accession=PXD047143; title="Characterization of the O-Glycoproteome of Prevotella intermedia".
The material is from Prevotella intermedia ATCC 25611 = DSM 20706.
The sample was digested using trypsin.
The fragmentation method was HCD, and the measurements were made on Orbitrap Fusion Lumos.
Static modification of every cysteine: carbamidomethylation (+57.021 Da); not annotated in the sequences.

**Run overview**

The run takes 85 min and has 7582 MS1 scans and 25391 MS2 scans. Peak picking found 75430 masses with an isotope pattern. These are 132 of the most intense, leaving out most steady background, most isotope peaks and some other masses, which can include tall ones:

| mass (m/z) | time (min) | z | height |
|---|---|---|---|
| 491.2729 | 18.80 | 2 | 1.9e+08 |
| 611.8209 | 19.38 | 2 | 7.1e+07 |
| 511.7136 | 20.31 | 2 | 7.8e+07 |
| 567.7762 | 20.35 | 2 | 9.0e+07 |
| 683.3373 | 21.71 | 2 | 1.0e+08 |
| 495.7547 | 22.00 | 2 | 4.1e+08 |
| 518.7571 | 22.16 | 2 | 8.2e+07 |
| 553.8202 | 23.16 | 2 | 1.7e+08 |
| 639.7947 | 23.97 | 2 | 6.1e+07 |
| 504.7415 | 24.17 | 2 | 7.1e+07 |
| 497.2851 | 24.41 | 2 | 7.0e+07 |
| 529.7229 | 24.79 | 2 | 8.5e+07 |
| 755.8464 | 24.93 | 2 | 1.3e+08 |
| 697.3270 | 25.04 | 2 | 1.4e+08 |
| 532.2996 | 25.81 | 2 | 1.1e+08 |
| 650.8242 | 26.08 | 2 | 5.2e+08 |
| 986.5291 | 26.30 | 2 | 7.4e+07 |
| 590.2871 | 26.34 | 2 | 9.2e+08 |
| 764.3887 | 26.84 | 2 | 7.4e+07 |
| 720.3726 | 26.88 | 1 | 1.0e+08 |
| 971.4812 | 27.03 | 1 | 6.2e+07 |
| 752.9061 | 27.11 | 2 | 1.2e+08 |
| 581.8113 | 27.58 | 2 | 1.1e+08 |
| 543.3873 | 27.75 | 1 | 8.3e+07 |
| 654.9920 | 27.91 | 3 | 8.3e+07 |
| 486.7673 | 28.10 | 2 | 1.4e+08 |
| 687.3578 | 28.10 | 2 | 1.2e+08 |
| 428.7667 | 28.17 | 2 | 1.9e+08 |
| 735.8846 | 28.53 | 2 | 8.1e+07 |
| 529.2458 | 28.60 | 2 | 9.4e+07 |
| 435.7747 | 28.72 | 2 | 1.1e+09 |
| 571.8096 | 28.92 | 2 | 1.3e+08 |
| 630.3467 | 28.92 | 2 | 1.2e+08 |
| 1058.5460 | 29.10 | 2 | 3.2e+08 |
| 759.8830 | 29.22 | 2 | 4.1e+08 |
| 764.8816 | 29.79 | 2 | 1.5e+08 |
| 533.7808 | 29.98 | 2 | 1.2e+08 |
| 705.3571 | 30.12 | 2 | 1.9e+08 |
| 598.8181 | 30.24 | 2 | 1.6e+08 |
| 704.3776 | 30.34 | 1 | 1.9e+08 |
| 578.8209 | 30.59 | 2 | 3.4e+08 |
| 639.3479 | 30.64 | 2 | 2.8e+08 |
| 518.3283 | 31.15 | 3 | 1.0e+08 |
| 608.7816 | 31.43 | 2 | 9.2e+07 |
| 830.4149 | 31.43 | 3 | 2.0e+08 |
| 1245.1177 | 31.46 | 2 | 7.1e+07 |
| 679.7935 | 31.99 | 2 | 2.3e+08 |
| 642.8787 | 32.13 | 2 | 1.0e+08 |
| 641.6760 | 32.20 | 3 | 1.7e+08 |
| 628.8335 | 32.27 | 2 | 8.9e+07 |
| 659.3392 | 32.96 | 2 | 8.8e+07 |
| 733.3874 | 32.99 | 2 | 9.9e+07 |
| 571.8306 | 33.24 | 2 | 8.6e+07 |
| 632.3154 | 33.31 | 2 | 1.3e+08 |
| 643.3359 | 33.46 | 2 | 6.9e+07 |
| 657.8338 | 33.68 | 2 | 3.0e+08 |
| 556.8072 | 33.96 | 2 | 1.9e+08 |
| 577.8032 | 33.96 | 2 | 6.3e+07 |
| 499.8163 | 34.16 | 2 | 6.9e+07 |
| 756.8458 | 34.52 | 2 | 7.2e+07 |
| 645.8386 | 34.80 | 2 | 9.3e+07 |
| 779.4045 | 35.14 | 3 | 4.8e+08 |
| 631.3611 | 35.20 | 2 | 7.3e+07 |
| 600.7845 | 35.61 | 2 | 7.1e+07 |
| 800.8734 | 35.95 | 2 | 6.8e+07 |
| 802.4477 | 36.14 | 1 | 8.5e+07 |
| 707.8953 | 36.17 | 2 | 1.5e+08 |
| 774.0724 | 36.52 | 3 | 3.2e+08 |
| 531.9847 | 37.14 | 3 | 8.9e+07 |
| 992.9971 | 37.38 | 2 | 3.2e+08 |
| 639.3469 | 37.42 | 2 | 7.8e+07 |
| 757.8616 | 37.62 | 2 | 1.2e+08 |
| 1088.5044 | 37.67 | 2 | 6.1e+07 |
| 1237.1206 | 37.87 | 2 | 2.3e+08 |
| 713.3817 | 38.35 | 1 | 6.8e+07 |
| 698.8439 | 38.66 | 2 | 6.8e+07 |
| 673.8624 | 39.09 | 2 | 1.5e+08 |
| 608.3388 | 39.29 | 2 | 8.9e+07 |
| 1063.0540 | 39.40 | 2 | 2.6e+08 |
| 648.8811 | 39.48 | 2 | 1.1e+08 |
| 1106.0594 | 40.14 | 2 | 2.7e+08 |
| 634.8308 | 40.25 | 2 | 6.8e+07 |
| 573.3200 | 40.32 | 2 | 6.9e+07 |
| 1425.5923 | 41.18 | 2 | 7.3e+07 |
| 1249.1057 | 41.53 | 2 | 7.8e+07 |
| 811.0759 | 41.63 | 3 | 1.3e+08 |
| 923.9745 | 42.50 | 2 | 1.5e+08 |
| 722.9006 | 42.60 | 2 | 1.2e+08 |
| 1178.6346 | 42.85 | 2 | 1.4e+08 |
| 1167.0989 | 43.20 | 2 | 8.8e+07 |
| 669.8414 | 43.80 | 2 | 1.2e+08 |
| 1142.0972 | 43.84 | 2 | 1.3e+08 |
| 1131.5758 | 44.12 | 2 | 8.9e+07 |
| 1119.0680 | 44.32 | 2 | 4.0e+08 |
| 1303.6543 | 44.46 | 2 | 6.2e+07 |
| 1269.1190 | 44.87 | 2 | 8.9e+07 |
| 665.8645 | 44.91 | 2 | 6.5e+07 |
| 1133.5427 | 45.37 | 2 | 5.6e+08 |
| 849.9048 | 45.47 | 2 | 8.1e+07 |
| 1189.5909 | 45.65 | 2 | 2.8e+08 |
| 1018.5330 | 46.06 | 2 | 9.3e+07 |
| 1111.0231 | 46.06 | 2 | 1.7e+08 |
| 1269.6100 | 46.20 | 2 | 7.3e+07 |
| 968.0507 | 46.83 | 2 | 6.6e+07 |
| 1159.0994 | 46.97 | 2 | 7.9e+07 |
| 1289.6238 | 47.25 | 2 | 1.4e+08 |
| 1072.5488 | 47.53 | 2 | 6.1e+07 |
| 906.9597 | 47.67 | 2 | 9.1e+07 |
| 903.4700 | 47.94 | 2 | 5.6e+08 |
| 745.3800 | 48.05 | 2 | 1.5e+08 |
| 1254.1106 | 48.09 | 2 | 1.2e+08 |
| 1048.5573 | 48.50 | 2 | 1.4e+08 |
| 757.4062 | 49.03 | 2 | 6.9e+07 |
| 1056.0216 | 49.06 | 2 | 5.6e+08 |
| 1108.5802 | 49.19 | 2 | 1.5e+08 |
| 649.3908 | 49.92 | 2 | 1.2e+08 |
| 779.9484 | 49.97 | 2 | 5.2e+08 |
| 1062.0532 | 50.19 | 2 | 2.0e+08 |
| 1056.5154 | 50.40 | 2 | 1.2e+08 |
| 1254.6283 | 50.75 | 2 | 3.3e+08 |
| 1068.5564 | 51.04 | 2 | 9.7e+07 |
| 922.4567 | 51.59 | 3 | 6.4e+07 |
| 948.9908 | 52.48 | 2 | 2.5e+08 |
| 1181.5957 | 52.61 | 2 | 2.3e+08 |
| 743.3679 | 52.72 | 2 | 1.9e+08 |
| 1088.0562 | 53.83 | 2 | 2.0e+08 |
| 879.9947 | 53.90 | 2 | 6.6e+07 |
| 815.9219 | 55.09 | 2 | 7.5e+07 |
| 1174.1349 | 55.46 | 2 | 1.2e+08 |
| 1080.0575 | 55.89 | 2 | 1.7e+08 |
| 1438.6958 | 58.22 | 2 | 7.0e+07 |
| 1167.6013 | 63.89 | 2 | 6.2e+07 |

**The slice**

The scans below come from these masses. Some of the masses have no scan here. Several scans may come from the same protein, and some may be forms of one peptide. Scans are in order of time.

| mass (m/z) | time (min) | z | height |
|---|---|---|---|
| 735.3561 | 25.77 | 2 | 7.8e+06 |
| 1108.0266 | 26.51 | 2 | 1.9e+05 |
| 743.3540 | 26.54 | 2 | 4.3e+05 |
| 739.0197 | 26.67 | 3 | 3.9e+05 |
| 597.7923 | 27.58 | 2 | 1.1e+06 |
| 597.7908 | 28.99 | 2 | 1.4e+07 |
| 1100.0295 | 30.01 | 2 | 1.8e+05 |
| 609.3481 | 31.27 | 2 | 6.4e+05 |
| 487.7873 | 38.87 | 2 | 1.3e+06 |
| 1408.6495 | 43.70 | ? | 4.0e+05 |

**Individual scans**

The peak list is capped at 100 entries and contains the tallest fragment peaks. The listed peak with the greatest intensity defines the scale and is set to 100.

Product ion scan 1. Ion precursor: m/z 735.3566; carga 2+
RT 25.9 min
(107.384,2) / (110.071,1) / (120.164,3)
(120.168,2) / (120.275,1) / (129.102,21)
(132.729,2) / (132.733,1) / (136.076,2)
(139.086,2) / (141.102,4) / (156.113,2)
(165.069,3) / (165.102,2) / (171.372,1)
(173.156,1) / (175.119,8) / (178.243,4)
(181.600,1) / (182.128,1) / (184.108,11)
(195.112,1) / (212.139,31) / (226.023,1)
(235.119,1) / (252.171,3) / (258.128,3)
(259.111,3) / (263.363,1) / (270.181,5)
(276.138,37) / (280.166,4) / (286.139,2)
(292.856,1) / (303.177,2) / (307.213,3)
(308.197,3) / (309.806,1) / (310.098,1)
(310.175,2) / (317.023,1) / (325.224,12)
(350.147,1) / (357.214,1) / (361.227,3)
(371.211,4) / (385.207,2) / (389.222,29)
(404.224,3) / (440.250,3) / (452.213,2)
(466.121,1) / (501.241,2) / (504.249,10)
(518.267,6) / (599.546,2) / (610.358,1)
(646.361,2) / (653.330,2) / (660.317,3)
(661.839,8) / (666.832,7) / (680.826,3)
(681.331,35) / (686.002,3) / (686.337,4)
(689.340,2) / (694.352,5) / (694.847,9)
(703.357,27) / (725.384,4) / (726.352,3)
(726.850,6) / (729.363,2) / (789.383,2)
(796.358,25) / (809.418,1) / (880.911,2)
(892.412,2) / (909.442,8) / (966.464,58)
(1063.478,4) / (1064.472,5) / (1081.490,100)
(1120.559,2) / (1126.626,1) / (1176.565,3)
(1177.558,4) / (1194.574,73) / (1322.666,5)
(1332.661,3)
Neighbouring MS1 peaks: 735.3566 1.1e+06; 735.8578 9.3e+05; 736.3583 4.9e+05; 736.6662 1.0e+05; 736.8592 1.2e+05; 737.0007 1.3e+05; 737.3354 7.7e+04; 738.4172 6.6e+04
Top candidate: M[Oxidation]KIDGLDYNTQR
P(correct): 99%
Source protein: DUF4290 domain-containing protein (PI172_0533, A0AAD1BI97)
Annotation: 136.076 is immonium Y | 175.119 is y1 | 212.139 is b2-CH4SO | 258.128 is b2-H2O | 259.111 is b2-NH3 | 276.138 is b2 | 286.139 is int IDG | 303.177 is y2 | 325.224 is b3-CH4SO | 357.214 is int KID | 361.227 is a3 | 371.211 is b3-H2O | 389.222 is b3 | 404.224 is y3 | 440.250 is b4-CH4SO | 501.241 is y4-NH3 | 504.249 is b4 | 518.267 is y4 | 610.358 is b6-CH4SO | 653.330 is y11-NH3²⁺ | 661.839 is y11²⁺ | 681.331 is y5 | 703.357 is prec-CH4SO²⁺ | 725.384 is b7-CH4SO | 726.352 is prec-H2O²⁺ | 726.850 is prec-NH3²⁺ | 789.383 is b7 | 796.358 is y6 | 892.412 is y7-NH3 | 909.442 is y7 | 966.464 is y8 | 1063.478 is y9-H2O | 1064.472 is y9-NH3 | 1081.490 is y9 | 1176.565 is y10-H2O | 1177.558 is y10-NH3 | 1194.574 is y10 | 1322.666 is y11

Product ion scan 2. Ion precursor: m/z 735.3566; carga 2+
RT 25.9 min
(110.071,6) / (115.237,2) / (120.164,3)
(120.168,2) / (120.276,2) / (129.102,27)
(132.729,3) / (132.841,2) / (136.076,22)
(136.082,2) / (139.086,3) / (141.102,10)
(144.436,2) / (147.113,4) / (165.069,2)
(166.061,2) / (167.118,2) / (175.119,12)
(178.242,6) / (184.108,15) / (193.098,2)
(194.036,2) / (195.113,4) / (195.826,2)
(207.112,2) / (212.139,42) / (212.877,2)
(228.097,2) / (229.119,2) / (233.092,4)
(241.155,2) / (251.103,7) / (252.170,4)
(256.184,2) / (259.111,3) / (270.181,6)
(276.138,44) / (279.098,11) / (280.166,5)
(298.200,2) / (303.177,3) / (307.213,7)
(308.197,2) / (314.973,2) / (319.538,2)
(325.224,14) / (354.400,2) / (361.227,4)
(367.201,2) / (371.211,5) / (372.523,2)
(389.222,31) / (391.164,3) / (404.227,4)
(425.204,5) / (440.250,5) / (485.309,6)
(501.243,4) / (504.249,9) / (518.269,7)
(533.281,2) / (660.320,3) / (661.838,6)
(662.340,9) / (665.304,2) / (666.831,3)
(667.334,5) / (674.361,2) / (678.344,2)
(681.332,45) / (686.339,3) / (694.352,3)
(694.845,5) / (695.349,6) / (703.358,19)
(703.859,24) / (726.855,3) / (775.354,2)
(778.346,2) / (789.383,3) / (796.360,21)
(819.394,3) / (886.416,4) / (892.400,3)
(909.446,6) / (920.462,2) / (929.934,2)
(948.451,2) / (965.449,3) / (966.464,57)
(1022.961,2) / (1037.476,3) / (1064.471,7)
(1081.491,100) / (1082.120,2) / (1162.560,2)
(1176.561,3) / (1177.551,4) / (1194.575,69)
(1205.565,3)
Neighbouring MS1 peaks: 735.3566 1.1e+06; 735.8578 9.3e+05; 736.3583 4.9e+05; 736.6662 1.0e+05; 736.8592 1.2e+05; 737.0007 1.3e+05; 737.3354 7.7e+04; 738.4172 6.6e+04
Same precursor as scan 1 and at about the same time. Shared peaks include scan 1's y4, y5, y6, y7, y8, y9, y10 and y11²⁺.
Top candidate: M[Oxidation]KIDGLDYNTQR
P(correct): 99%
Source protein: DUF4290 domain-containing protein (PI172_0533, A0AAD1BI97)
Annotation: 136.076 is immonium Y | 175.119 is y1 | 212.139 is b2-CH4SO | 229.119 is int ID | 251.103 is int DY-CO | 259.111 is b2-NH3 | 276.138 is b2 | 279.098 is int DY | 303.177 is y2 | 325.224 is b3-CH4SO | 361.227 is a3 | 371.211 is b3-H2O | 389.222 is b3 | 404.227 is y3 | 440.250 is b4-CH4SO | 501.243 is y4-NH3 | 504.249 is b4 | 518.269 is y4 | 661.838 is y11²⁺ | 662.340 is y11²⁺ 13C | 674.361 is b6 | 681.332 is y5 | 703.358 is prec-CH4SO²⁺ | 703.859 is prec-CH4SO²⁺ 13C | 778.346 is y6-H2O | 789.383 is b7 | 796.360 is y6 | 909.446 is y7 | 948.451 is y8-H2O | 966.464 is y8 | 1064.471 is y9-NH3 | 1081.491 is y9 | 1176.561 is y10-H2O | 1177.551 is y10-NH3 | 1194.575 is y10

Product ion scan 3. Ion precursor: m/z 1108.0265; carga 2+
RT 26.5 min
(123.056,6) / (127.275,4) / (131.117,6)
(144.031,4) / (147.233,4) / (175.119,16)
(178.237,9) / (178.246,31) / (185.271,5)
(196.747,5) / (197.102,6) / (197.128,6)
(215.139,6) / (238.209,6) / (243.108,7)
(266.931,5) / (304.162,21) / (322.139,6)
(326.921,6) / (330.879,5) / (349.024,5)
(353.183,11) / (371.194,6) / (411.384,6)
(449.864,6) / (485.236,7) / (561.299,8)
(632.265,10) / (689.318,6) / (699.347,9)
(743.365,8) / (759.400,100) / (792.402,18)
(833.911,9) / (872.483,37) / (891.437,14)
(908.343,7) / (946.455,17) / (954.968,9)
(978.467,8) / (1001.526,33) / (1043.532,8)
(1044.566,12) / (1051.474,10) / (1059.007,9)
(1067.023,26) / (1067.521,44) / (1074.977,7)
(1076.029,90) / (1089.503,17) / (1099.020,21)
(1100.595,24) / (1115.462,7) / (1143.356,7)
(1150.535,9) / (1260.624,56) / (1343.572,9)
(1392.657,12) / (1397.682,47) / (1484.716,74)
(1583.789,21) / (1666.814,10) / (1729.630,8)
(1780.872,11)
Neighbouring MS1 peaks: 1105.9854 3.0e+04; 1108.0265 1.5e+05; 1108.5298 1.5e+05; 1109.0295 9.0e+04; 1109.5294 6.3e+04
Top candidate: EIQNM[Oxidation]VSHCVELPTKEER
P(correct): 99%
Source protein: DUF4290 domain-containing protein (PI172_0533, A0AAD1BI97)
Annotation: 175.119 is y1 | 215.139 is a2 | 243.108 is int QN | 304.162 is y2 | 353.183 is b3-H2O | 371.194 is b3 | 485.236 is b4 | 561.299 is y4 | 632.265 is b5 | 699.347 is y11²⁺ | 759.400 is y6 | 792.402 is y13²⁺ | 872.483 is y7 | 891.437 is b8-CH4SO | 1001.526 is y8 | 1076.029 is prec-CH4SO²⁺ | 1099.020 is prec-H2O²⁺ | 1100.595 is y9 | 1115.462 is b9 | 1150.535 is b10-CH4SO | 1260.624 is y10 | 1343.572 is b11 | 1392.657 is b12-CH4SO | 1397.682 is y11 | 1484.716 is y12 | 1583.789 is y13 | 1666.814 is y14-CH4SO | 1780.872 is y15-CH4SO

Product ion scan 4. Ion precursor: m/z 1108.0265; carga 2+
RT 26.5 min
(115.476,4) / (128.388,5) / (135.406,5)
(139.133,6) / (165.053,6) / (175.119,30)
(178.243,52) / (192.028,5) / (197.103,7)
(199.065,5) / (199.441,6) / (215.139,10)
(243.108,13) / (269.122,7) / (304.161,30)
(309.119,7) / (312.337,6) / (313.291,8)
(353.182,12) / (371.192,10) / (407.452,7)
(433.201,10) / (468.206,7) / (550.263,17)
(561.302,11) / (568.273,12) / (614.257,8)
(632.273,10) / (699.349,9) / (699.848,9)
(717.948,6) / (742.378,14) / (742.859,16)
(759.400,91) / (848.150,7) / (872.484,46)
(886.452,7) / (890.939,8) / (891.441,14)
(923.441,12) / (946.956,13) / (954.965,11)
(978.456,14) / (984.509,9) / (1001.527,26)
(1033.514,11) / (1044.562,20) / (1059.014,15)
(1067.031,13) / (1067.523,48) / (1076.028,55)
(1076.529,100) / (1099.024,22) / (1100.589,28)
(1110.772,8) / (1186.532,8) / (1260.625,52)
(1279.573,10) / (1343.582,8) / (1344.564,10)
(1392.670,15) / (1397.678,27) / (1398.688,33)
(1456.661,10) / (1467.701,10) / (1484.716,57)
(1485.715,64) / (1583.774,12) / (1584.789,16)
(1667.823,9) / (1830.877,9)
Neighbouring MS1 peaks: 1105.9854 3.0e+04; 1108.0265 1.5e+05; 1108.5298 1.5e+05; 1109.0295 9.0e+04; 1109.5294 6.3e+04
The same precursor as scan 3 and at about the same time. The peaks in common include scan 3's y7, y8, y9, y10, y11, y11²⁺, y12 and y13.
Top candidate: EIQNM[Oxidation]VSHCVELPTKEER
P(correct): 99%
Source protein: DUF4290 domain-containing protein (PI172_0533, A0AAD1BI97)
Annotation: 175.119 is y1 | 215.139 is a2 | 243.108 is int QN | 304.161 is y2 | 353.182 is b3-H2O | 371.192 is b3 | 433.201 is y3 | 468.206 is b4-NH3 | 561.302 is y4 | 568.273 is b5-CH4SO | 614.257 is b5-H2O | 632.273 is b5 | 699.349 is y11²⁺ | 699.848 is y11²⁺ 13C | 742.378 is y6-NH3 | 742.859 is y12²⁺ | 759.400 is y6 | 872.484 is y7 | 978.456 is y16-NH3²⁺ | 984.509 is y8-NH3 | 1001.527 is y8 | 1076.028 is prec-CH4SO²⁺ | 1076.529 is prec-CH4SO²⁺ 13C | 1099.024 is prec-H2O²⁺ | 1100.589 is y9 | 1260.625 is y10 | 1279.573 is b11-CH4SO | 1343.582 is b11 | 1397.678 is y11 | 1398.688 is y11 13C | 1456.661 is b12 | 1467.701 is y12-NH3 | 1484.716 is y12 | 1485.715 is y12 13C | 1583.774 is y13 | 1584.789 is y13 13C

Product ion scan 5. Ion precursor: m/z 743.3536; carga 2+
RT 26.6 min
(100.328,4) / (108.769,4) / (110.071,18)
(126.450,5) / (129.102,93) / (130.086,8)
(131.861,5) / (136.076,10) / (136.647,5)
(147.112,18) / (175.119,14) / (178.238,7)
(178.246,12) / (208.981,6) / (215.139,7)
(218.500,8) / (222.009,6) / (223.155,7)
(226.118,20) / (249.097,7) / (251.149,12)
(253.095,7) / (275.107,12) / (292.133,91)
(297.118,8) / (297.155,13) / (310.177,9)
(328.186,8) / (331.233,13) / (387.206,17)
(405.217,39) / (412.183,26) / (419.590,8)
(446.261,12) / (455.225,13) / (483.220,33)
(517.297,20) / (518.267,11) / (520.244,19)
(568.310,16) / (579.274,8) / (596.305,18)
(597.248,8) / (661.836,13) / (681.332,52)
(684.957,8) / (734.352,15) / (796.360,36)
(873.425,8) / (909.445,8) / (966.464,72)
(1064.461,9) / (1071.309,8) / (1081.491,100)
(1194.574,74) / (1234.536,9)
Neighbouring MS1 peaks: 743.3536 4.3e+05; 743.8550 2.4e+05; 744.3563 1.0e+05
Relative to scan 1, the neutral mass is about 15.99 Da heavier. Shared peaks include that scan's y4, y5, y6, y7, y8, y9, y10 and y11²⁺. Moved by the same mass: scan 1's b2 to 292.133, b3 to 405.217, b4 to 520.244.
Top candidate: M[Dioxidation]KIDGLDYNTQR
P(correct): 90%
Source protein: DUF4290 domain-containing protein (PI172_0533, A0AAD1BI97)
Annotation: 136.076 is immonium Y | 175.119 is y1 | 275.107 is b2-NH3 | 292.133 is b2 | 387.206 is b3-H2O | 405.217 is b3 | 455.225 is y7²⁺ | 518.267 is y4 | 520.244 is b4 | 661.836 is y11²⁺ | 681.332 is y5 | 734.352 is prec-H2O²⁺ | 796.360 is y6 | 909.445 is y7 | 966.464 is y8 | 1081.491 is y9 | 1194.574 is y10

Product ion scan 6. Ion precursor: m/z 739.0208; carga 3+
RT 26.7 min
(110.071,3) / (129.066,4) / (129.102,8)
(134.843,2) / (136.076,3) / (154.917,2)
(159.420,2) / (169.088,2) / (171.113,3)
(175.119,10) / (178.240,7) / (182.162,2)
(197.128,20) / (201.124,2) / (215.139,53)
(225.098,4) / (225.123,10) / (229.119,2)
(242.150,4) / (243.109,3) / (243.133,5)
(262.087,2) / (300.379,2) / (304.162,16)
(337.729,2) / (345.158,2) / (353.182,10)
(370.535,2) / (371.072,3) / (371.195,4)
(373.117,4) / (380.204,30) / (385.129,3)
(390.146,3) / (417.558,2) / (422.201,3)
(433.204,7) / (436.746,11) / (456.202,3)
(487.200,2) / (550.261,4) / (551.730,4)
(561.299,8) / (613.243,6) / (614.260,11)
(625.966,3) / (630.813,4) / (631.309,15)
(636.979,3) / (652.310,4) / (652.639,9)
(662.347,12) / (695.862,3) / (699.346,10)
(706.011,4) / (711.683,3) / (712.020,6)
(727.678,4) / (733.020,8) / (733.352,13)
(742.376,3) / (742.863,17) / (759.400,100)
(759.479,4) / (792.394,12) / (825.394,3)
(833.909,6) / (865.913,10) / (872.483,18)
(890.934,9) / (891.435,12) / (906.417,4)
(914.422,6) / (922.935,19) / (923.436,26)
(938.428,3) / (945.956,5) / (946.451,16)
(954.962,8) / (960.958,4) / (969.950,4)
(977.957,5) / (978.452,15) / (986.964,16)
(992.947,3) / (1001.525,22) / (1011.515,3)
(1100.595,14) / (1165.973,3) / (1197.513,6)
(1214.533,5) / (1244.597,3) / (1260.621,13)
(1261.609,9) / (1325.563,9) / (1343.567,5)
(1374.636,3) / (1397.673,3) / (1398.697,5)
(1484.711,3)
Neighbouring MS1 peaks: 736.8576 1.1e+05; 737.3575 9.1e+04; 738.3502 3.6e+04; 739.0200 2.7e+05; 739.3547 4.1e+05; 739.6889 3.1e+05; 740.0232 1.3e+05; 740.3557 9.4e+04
Same neutral mass as scan 3, in a different charge state and at about the same time. The peaks in common include scan 3's y7, y8, y9, y10, y11, y11²⁺, y12 and y13²⁺.
Top candidate: EIQNM[Oxidation]VSHCVELPTKEER
P(correct): 99%
Source protein: DUF4290 domain-containing protein (PI172_0533, A0AAD1BI97)
Annotation: 110.071 is immonium H | 175.119 is y1 | 201.124 is int VE-CO | 215.139 is a2 | 225.098 is int SH | 225.123 is b2-H2O | 229.119 is int VE | 242.150 is int IQ | 243.109 is int QN | 243.133 is b2 | 262.087 is int NM[Oxidation] | 304.162 is y2 | 353.182 is b3-H2O | 371.195 is b3 | 380.204 is y6²⁺ | 385.129 is int SHC | 390.146 is int QNM[Oxidation] | 433.204 is y3 | 436.746 is y7²⁺ | 561.299 is y4 | 614.260 is b5-H2O | 630.813 is y10²⁺ | 662.347 is y5 | 699.346 is y11²⁺ | 733.020 is prec-H2O³⁺ | 733.352 is prec-NH3³⁺ | 742.376 is y6-NH3 | 742.863 is y12²⁺ | 759.400 is y6 | 792.394 is y13²⁺ | 833.909 is y14-CH4SO²⁺ | 865.913 is y14²⁺ | 872.483 is y7 | 890.934 is y15-CH4SO²⁺ | 891.435 is b8-CH4SO | 914.422 is y15-NH3²⁺ | 922.935 is y15²⁺ | 923.436 is y15²⁺ 13C | 954.962 is y16-CH4SO²⁺ | 977.957 is y16-H2O²⁺ | 978.452 is y16-NH3²⁺ | 986.964 is y16²⁺ | 1001.525 is y8 | 1100.595 is y9 | 1197.513 is b10-NH3 | 1214.533 is b10 | 1260.621 is y10 | 1325.563 is b11-H2O | 1343.567 is b11 | 1397.673 is y11 | 1484.711 is y12

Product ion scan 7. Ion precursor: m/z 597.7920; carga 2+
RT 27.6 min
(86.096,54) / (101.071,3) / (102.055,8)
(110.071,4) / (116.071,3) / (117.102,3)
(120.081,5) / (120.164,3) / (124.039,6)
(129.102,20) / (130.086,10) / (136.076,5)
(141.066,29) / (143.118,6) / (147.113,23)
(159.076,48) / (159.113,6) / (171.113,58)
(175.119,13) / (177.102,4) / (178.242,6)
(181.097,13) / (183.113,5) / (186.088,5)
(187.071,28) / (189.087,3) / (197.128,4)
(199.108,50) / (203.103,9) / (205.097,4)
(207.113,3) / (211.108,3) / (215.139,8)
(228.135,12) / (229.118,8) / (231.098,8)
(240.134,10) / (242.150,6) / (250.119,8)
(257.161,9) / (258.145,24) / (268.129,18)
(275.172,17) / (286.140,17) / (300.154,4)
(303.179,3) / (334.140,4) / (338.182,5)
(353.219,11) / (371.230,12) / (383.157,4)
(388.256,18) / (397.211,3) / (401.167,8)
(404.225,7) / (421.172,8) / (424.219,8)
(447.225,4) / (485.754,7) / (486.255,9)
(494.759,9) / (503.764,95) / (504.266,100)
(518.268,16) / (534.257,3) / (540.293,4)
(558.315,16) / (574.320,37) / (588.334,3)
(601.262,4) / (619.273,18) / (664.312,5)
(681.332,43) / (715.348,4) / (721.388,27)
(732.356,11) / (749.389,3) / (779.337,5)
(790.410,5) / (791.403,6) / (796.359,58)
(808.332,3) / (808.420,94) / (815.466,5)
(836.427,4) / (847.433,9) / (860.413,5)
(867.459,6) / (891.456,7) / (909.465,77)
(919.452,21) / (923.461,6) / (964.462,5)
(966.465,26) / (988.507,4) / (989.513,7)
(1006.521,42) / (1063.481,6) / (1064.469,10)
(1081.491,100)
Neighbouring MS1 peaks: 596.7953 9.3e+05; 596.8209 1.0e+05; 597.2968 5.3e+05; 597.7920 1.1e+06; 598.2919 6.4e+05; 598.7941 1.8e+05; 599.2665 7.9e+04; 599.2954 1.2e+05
Compared with scan 1, this peptide measures about 275.13 Da lighter. Recurring here: scan 1's y1, y2, y3, y4, y5, y6, y8 and y9. Shifted by that mass: scan 1's b4 to 229.118 (b2 here).
Top candidate: IDGLDYNTQR
P(correct): 99%
Source protein: DUF4290 domain-containing protein (PI172_0533, A0AAD1BI97)
Annotation: 86.096 is immonium L/I | 101.071 is immonium Q | 136.076 is immonium Y | 175.119 is y1 | 211.108 is b2-H2O | 229.118 is b2 | 258.145 is a3 | 268.129 is b3-H2O | 286.140 is b3 | 303.179 is y2 | 401.167 is int DGLD | 404.225 is y3 | 518.268 is y4 | 681.332 is y5 | 779.337 is y6-NH3 | 796.359 is y6 | 966.465 is y8 | 1063.481 is y9-H2O | 1064.469 is y9-NH3 | 1081.491 is y9

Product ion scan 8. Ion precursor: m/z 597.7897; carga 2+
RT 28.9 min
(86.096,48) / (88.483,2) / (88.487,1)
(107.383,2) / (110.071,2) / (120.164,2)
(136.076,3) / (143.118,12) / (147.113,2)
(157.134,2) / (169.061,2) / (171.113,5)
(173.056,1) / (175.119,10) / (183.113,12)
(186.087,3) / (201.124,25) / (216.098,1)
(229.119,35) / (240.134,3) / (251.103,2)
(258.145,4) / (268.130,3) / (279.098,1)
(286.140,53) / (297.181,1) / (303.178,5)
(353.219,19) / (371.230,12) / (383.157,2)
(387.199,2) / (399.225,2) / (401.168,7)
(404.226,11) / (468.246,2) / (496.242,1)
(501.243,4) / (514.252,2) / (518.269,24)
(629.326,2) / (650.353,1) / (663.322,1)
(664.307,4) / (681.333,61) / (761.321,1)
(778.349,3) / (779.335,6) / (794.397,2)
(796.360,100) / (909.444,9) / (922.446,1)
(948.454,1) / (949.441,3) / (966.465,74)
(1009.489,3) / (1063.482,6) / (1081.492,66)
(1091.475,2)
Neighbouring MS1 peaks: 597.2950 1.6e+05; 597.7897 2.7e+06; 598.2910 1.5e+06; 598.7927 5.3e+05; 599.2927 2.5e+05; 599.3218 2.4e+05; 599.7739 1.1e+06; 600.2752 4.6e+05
Same precursor as scan 7. The peaks in common include that scan's y1, y2, y3, y4, y5, y6, y8 and y9.
Top candidate: IDGLDYNTQR
P(correct): 99%
Source protein: DUF4290 domain-containing protein (PI172_0533, A0AAD1BI97)
Annotation: 86.096 is immonium L/I | 136.076 is immonium Y | 143.118 is int GL-CO | 171.113 is int GL | 173.056 is int DG | 175.119 is y1 | 201.124 is a2 | 216.098 is int NT | 229.119 is b2 | 251.103 is int DY-CO | 258.145 is a3 | 268.130 is b3-H2O | 279.098 is int DY | 286.140 is b3 | 303.178 is y2 | 371.230 is a4 | 387.199 is y3-NH3 | 399.225 is b4 | 401.168 is int DGLD | 404.226 is y3 | 496.242 is b5-H2O | 501.243 is y4-NH3 | 514.252 is b5 | 518.269 is y4 | 663.322 is y5-H2O | 664.307 is y5-NH3 | 681.333 is y5 | 778.349 is y6-H2O | 779.335 is y6-NH3 | 796.360 is y6 | 909.444 is y7 | 948.454 is y8-H2O | 949.441 is y8-NH3 | 966.465 is y8 | 1063.482 is y9-H2O | 1081.492 is y9

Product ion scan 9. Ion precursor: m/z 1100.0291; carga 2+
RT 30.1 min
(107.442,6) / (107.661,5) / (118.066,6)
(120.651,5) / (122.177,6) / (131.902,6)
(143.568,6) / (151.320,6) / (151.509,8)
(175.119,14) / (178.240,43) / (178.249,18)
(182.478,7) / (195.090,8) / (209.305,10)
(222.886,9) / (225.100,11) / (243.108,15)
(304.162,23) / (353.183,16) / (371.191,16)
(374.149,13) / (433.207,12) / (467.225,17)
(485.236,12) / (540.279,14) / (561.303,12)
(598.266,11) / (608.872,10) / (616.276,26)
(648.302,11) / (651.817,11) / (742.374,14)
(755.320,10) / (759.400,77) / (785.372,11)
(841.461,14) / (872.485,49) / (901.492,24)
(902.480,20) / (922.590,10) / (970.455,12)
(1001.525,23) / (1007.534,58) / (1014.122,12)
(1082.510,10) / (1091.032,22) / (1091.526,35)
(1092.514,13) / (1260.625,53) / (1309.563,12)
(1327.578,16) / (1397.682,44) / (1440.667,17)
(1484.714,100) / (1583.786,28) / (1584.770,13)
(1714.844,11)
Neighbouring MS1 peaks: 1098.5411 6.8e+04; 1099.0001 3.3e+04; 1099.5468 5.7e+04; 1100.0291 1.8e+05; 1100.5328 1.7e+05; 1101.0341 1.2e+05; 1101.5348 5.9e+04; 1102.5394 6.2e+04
Against scan 3, the neutral mass is about 15.99 Da lighter. Shared peaks include that scan's y4, y6, y7, y8, y10, y11, y12 and y13. Shifted by that mass: that scan's b5 to 616.276, b11 to 1327.578.
Top candidate: EIQNMVSHCVELPTKEER
P(correct): 99%
Source protein: DUF4290 domain-containing protein (PI172_0533, A0AAD1BI97)
Annotation: 175.119 is y1 | 225.100 is int SH | 243.108 is int QN | 304.162 is y2 | 353.183 is b3-H2O | 371.191 is b3 | 374.149 is int QNM | 433.207 is y3 | 467.225 is b4-H2O | 485.236 is b4 | 561.303 is y4 | 598.266 is b5-H2O | 616.276 is b5 | 742.374 is y6-NH3 | 759.400 is y6 | 872.485 is y7 | 970.455 is y16-NH3²⁺ | 1001.525 is y8 | 1091.032 is prec-H2O²⁺ | 1091.526 is prec-NH3²⁺ | 1260.625 is y10 | 1309.563 is b11-H2O | 1327.578 is b11 | 1397.682 is y11 | 1440.667 is b12 | 1484.714 is y12 | 1583.786 is y13

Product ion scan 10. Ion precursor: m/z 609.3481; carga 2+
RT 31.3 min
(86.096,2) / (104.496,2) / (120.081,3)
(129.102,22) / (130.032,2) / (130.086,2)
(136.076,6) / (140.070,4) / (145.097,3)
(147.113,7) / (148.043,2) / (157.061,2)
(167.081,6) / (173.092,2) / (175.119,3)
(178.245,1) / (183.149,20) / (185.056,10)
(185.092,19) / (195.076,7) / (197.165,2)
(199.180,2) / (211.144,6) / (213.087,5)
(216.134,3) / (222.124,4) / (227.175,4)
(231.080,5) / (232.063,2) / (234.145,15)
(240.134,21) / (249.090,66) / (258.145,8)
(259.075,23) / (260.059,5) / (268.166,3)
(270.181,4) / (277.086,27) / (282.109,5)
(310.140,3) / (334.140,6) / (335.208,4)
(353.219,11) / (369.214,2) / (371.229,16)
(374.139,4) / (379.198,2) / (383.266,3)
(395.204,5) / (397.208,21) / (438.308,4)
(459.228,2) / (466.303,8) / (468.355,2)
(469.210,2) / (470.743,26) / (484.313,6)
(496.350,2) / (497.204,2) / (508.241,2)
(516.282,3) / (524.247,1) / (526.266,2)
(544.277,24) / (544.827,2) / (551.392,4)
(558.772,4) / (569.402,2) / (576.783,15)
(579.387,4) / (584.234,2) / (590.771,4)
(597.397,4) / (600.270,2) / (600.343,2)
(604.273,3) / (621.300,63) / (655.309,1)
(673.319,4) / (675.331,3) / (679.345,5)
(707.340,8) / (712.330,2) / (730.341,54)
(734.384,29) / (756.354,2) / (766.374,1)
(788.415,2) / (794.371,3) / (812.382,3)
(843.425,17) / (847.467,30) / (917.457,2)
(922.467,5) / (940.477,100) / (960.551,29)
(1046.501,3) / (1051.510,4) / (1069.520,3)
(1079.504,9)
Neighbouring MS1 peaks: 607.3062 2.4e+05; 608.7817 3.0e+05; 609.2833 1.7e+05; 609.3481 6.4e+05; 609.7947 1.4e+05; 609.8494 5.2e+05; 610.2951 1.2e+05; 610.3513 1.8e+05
Top candidate: EKLLLPEYGR
P(correct): 99%
Source protein: DUF4290 domain-containing protein (PI172_0533, A0AAD1BI97)
Annotation: 86.096 is immonium L/I | 136.076 is immonium Y | 175.119 is y1 | 240.134 is b2-H2O | 258.145 is b2 | 353.219 is b3-H2O | 371.229 is b3 | 395.204 is y3 | 466.303 is b4-H2O | 468.355 is int KLLL | 484.313 is b4 | 524.247 is y4 | 544.827 is y9²⁺ | 569.402 is a5 | 579.387 is b5-H2O | 597.397 is b5 | 600.343 is prec-H2O²⁺ | 604.273 is y5-NH3 | 621.300 is y5 | 734.384 is y6 | 847.467 is y7 | 960.551 is y8
Another precursor seems to contribute: M[Oxidation]EPIGEFYSK, 2+, precursor 608.78. Ions: 147.113 is y1 | 234.145 is y2 | 277.086 is b2 | 374.139 is b3 | 397.208 is y3 | 544.277 is y4 | 673.319 is y5 | 730.341 is y6 | 843.425 is y7 | 940.477 is y8 | 1069.520 is y9

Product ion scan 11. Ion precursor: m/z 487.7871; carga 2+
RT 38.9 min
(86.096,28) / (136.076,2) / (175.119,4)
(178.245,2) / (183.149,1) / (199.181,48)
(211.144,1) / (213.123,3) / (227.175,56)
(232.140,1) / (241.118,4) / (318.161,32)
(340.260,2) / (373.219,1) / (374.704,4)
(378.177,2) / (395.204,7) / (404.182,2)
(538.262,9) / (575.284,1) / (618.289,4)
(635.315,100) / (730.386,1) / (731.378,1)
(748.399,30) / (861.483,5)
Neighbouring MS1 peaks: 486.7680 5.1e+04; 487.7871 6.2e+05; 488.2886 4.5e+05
Top candidate: LLLPE[Methyl]YGR
P(correct): 90%
Source protein: DUF4290 domain-containing protein (PI172_0533, A0AAD1BI97)
Annotation: 86.096 is immonium L/I | 136.076 is immonium Y | 175.119 is y1 | 183.149 is int LP-CO | 199.181 is a2 | 211.144 is int LP | 213.123 is int PE[Methyl]-CO | 227.175 is b2 | 232.140 is y2 | 241.118 is int PE[Methyl] | 318.161 is y5²⁺ | 340.260 is b3 | 374.704 is y6²⁺ | 378.177 is y3-NH3 | 395.204 is y3 | 404.182 is int PE[Methyl]Y | 538.262 is y4 | 618.289 is y5-NH3 | 635.315 is y5 | 730.386 is y6-H2O | 731.378 is y6-NH3 | 748.399 is y6 | 861.483 is y7

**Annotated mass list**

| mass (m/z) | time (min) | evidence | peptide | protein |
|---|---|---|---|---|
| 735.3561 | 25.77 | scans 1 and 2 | M[Oxidation]KIDGLDYNTQR | DUF4290 domain-containing protein (A0AAD1BI97) |
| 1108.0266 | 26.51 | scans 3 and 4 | EIQNM[Oxidation]VSHCVELPTKEER | DUF4290 domain-containing protein (A0AAD1BI97) |
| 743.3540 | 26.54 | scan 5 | M[Dioxidation]KIDGLDYNTQR | DUF4290 domain-containing protein (A0AAD1BI97) |
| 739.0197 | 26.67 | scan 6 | EIQNM[Oxidation]VSHCVELPTKEER | DUF4290 domain-containing protein (A0AAD1BI97) |
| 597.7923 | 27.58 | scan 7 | IDGLDYNTQR | DUF4290 domain-containing protein (A0AAD1BI97) |
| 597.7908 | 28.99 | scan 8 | IDGLDYNTQR | DUF4290 domain-containing protein (A0AAD1BI97) |
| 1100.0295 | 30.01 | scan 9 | EIQNMVSHCVELPTKEER | DUF4290 domain-containing protein (A0AAD1BI97) |
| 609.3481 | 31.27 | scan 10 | EKLLLPEYGR | DUF4290 domain-containing protein (A0AAD1BI97) |
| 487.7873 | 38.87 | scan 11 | LLLPE[Methyl]YGR | DUF4290 domain-containing protein (A0AAD1BI97) |
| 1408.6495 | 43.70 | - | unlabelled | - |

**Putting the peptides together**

- Scans 1, 2, 3, 4, 5, 6, 7, 8, 9, 10 and 11: 5 peptides of DUF4290 domain-containing protein (PI172_0533, A0AAD1BI97). These scans cover residues 1-40 of its 200 residues.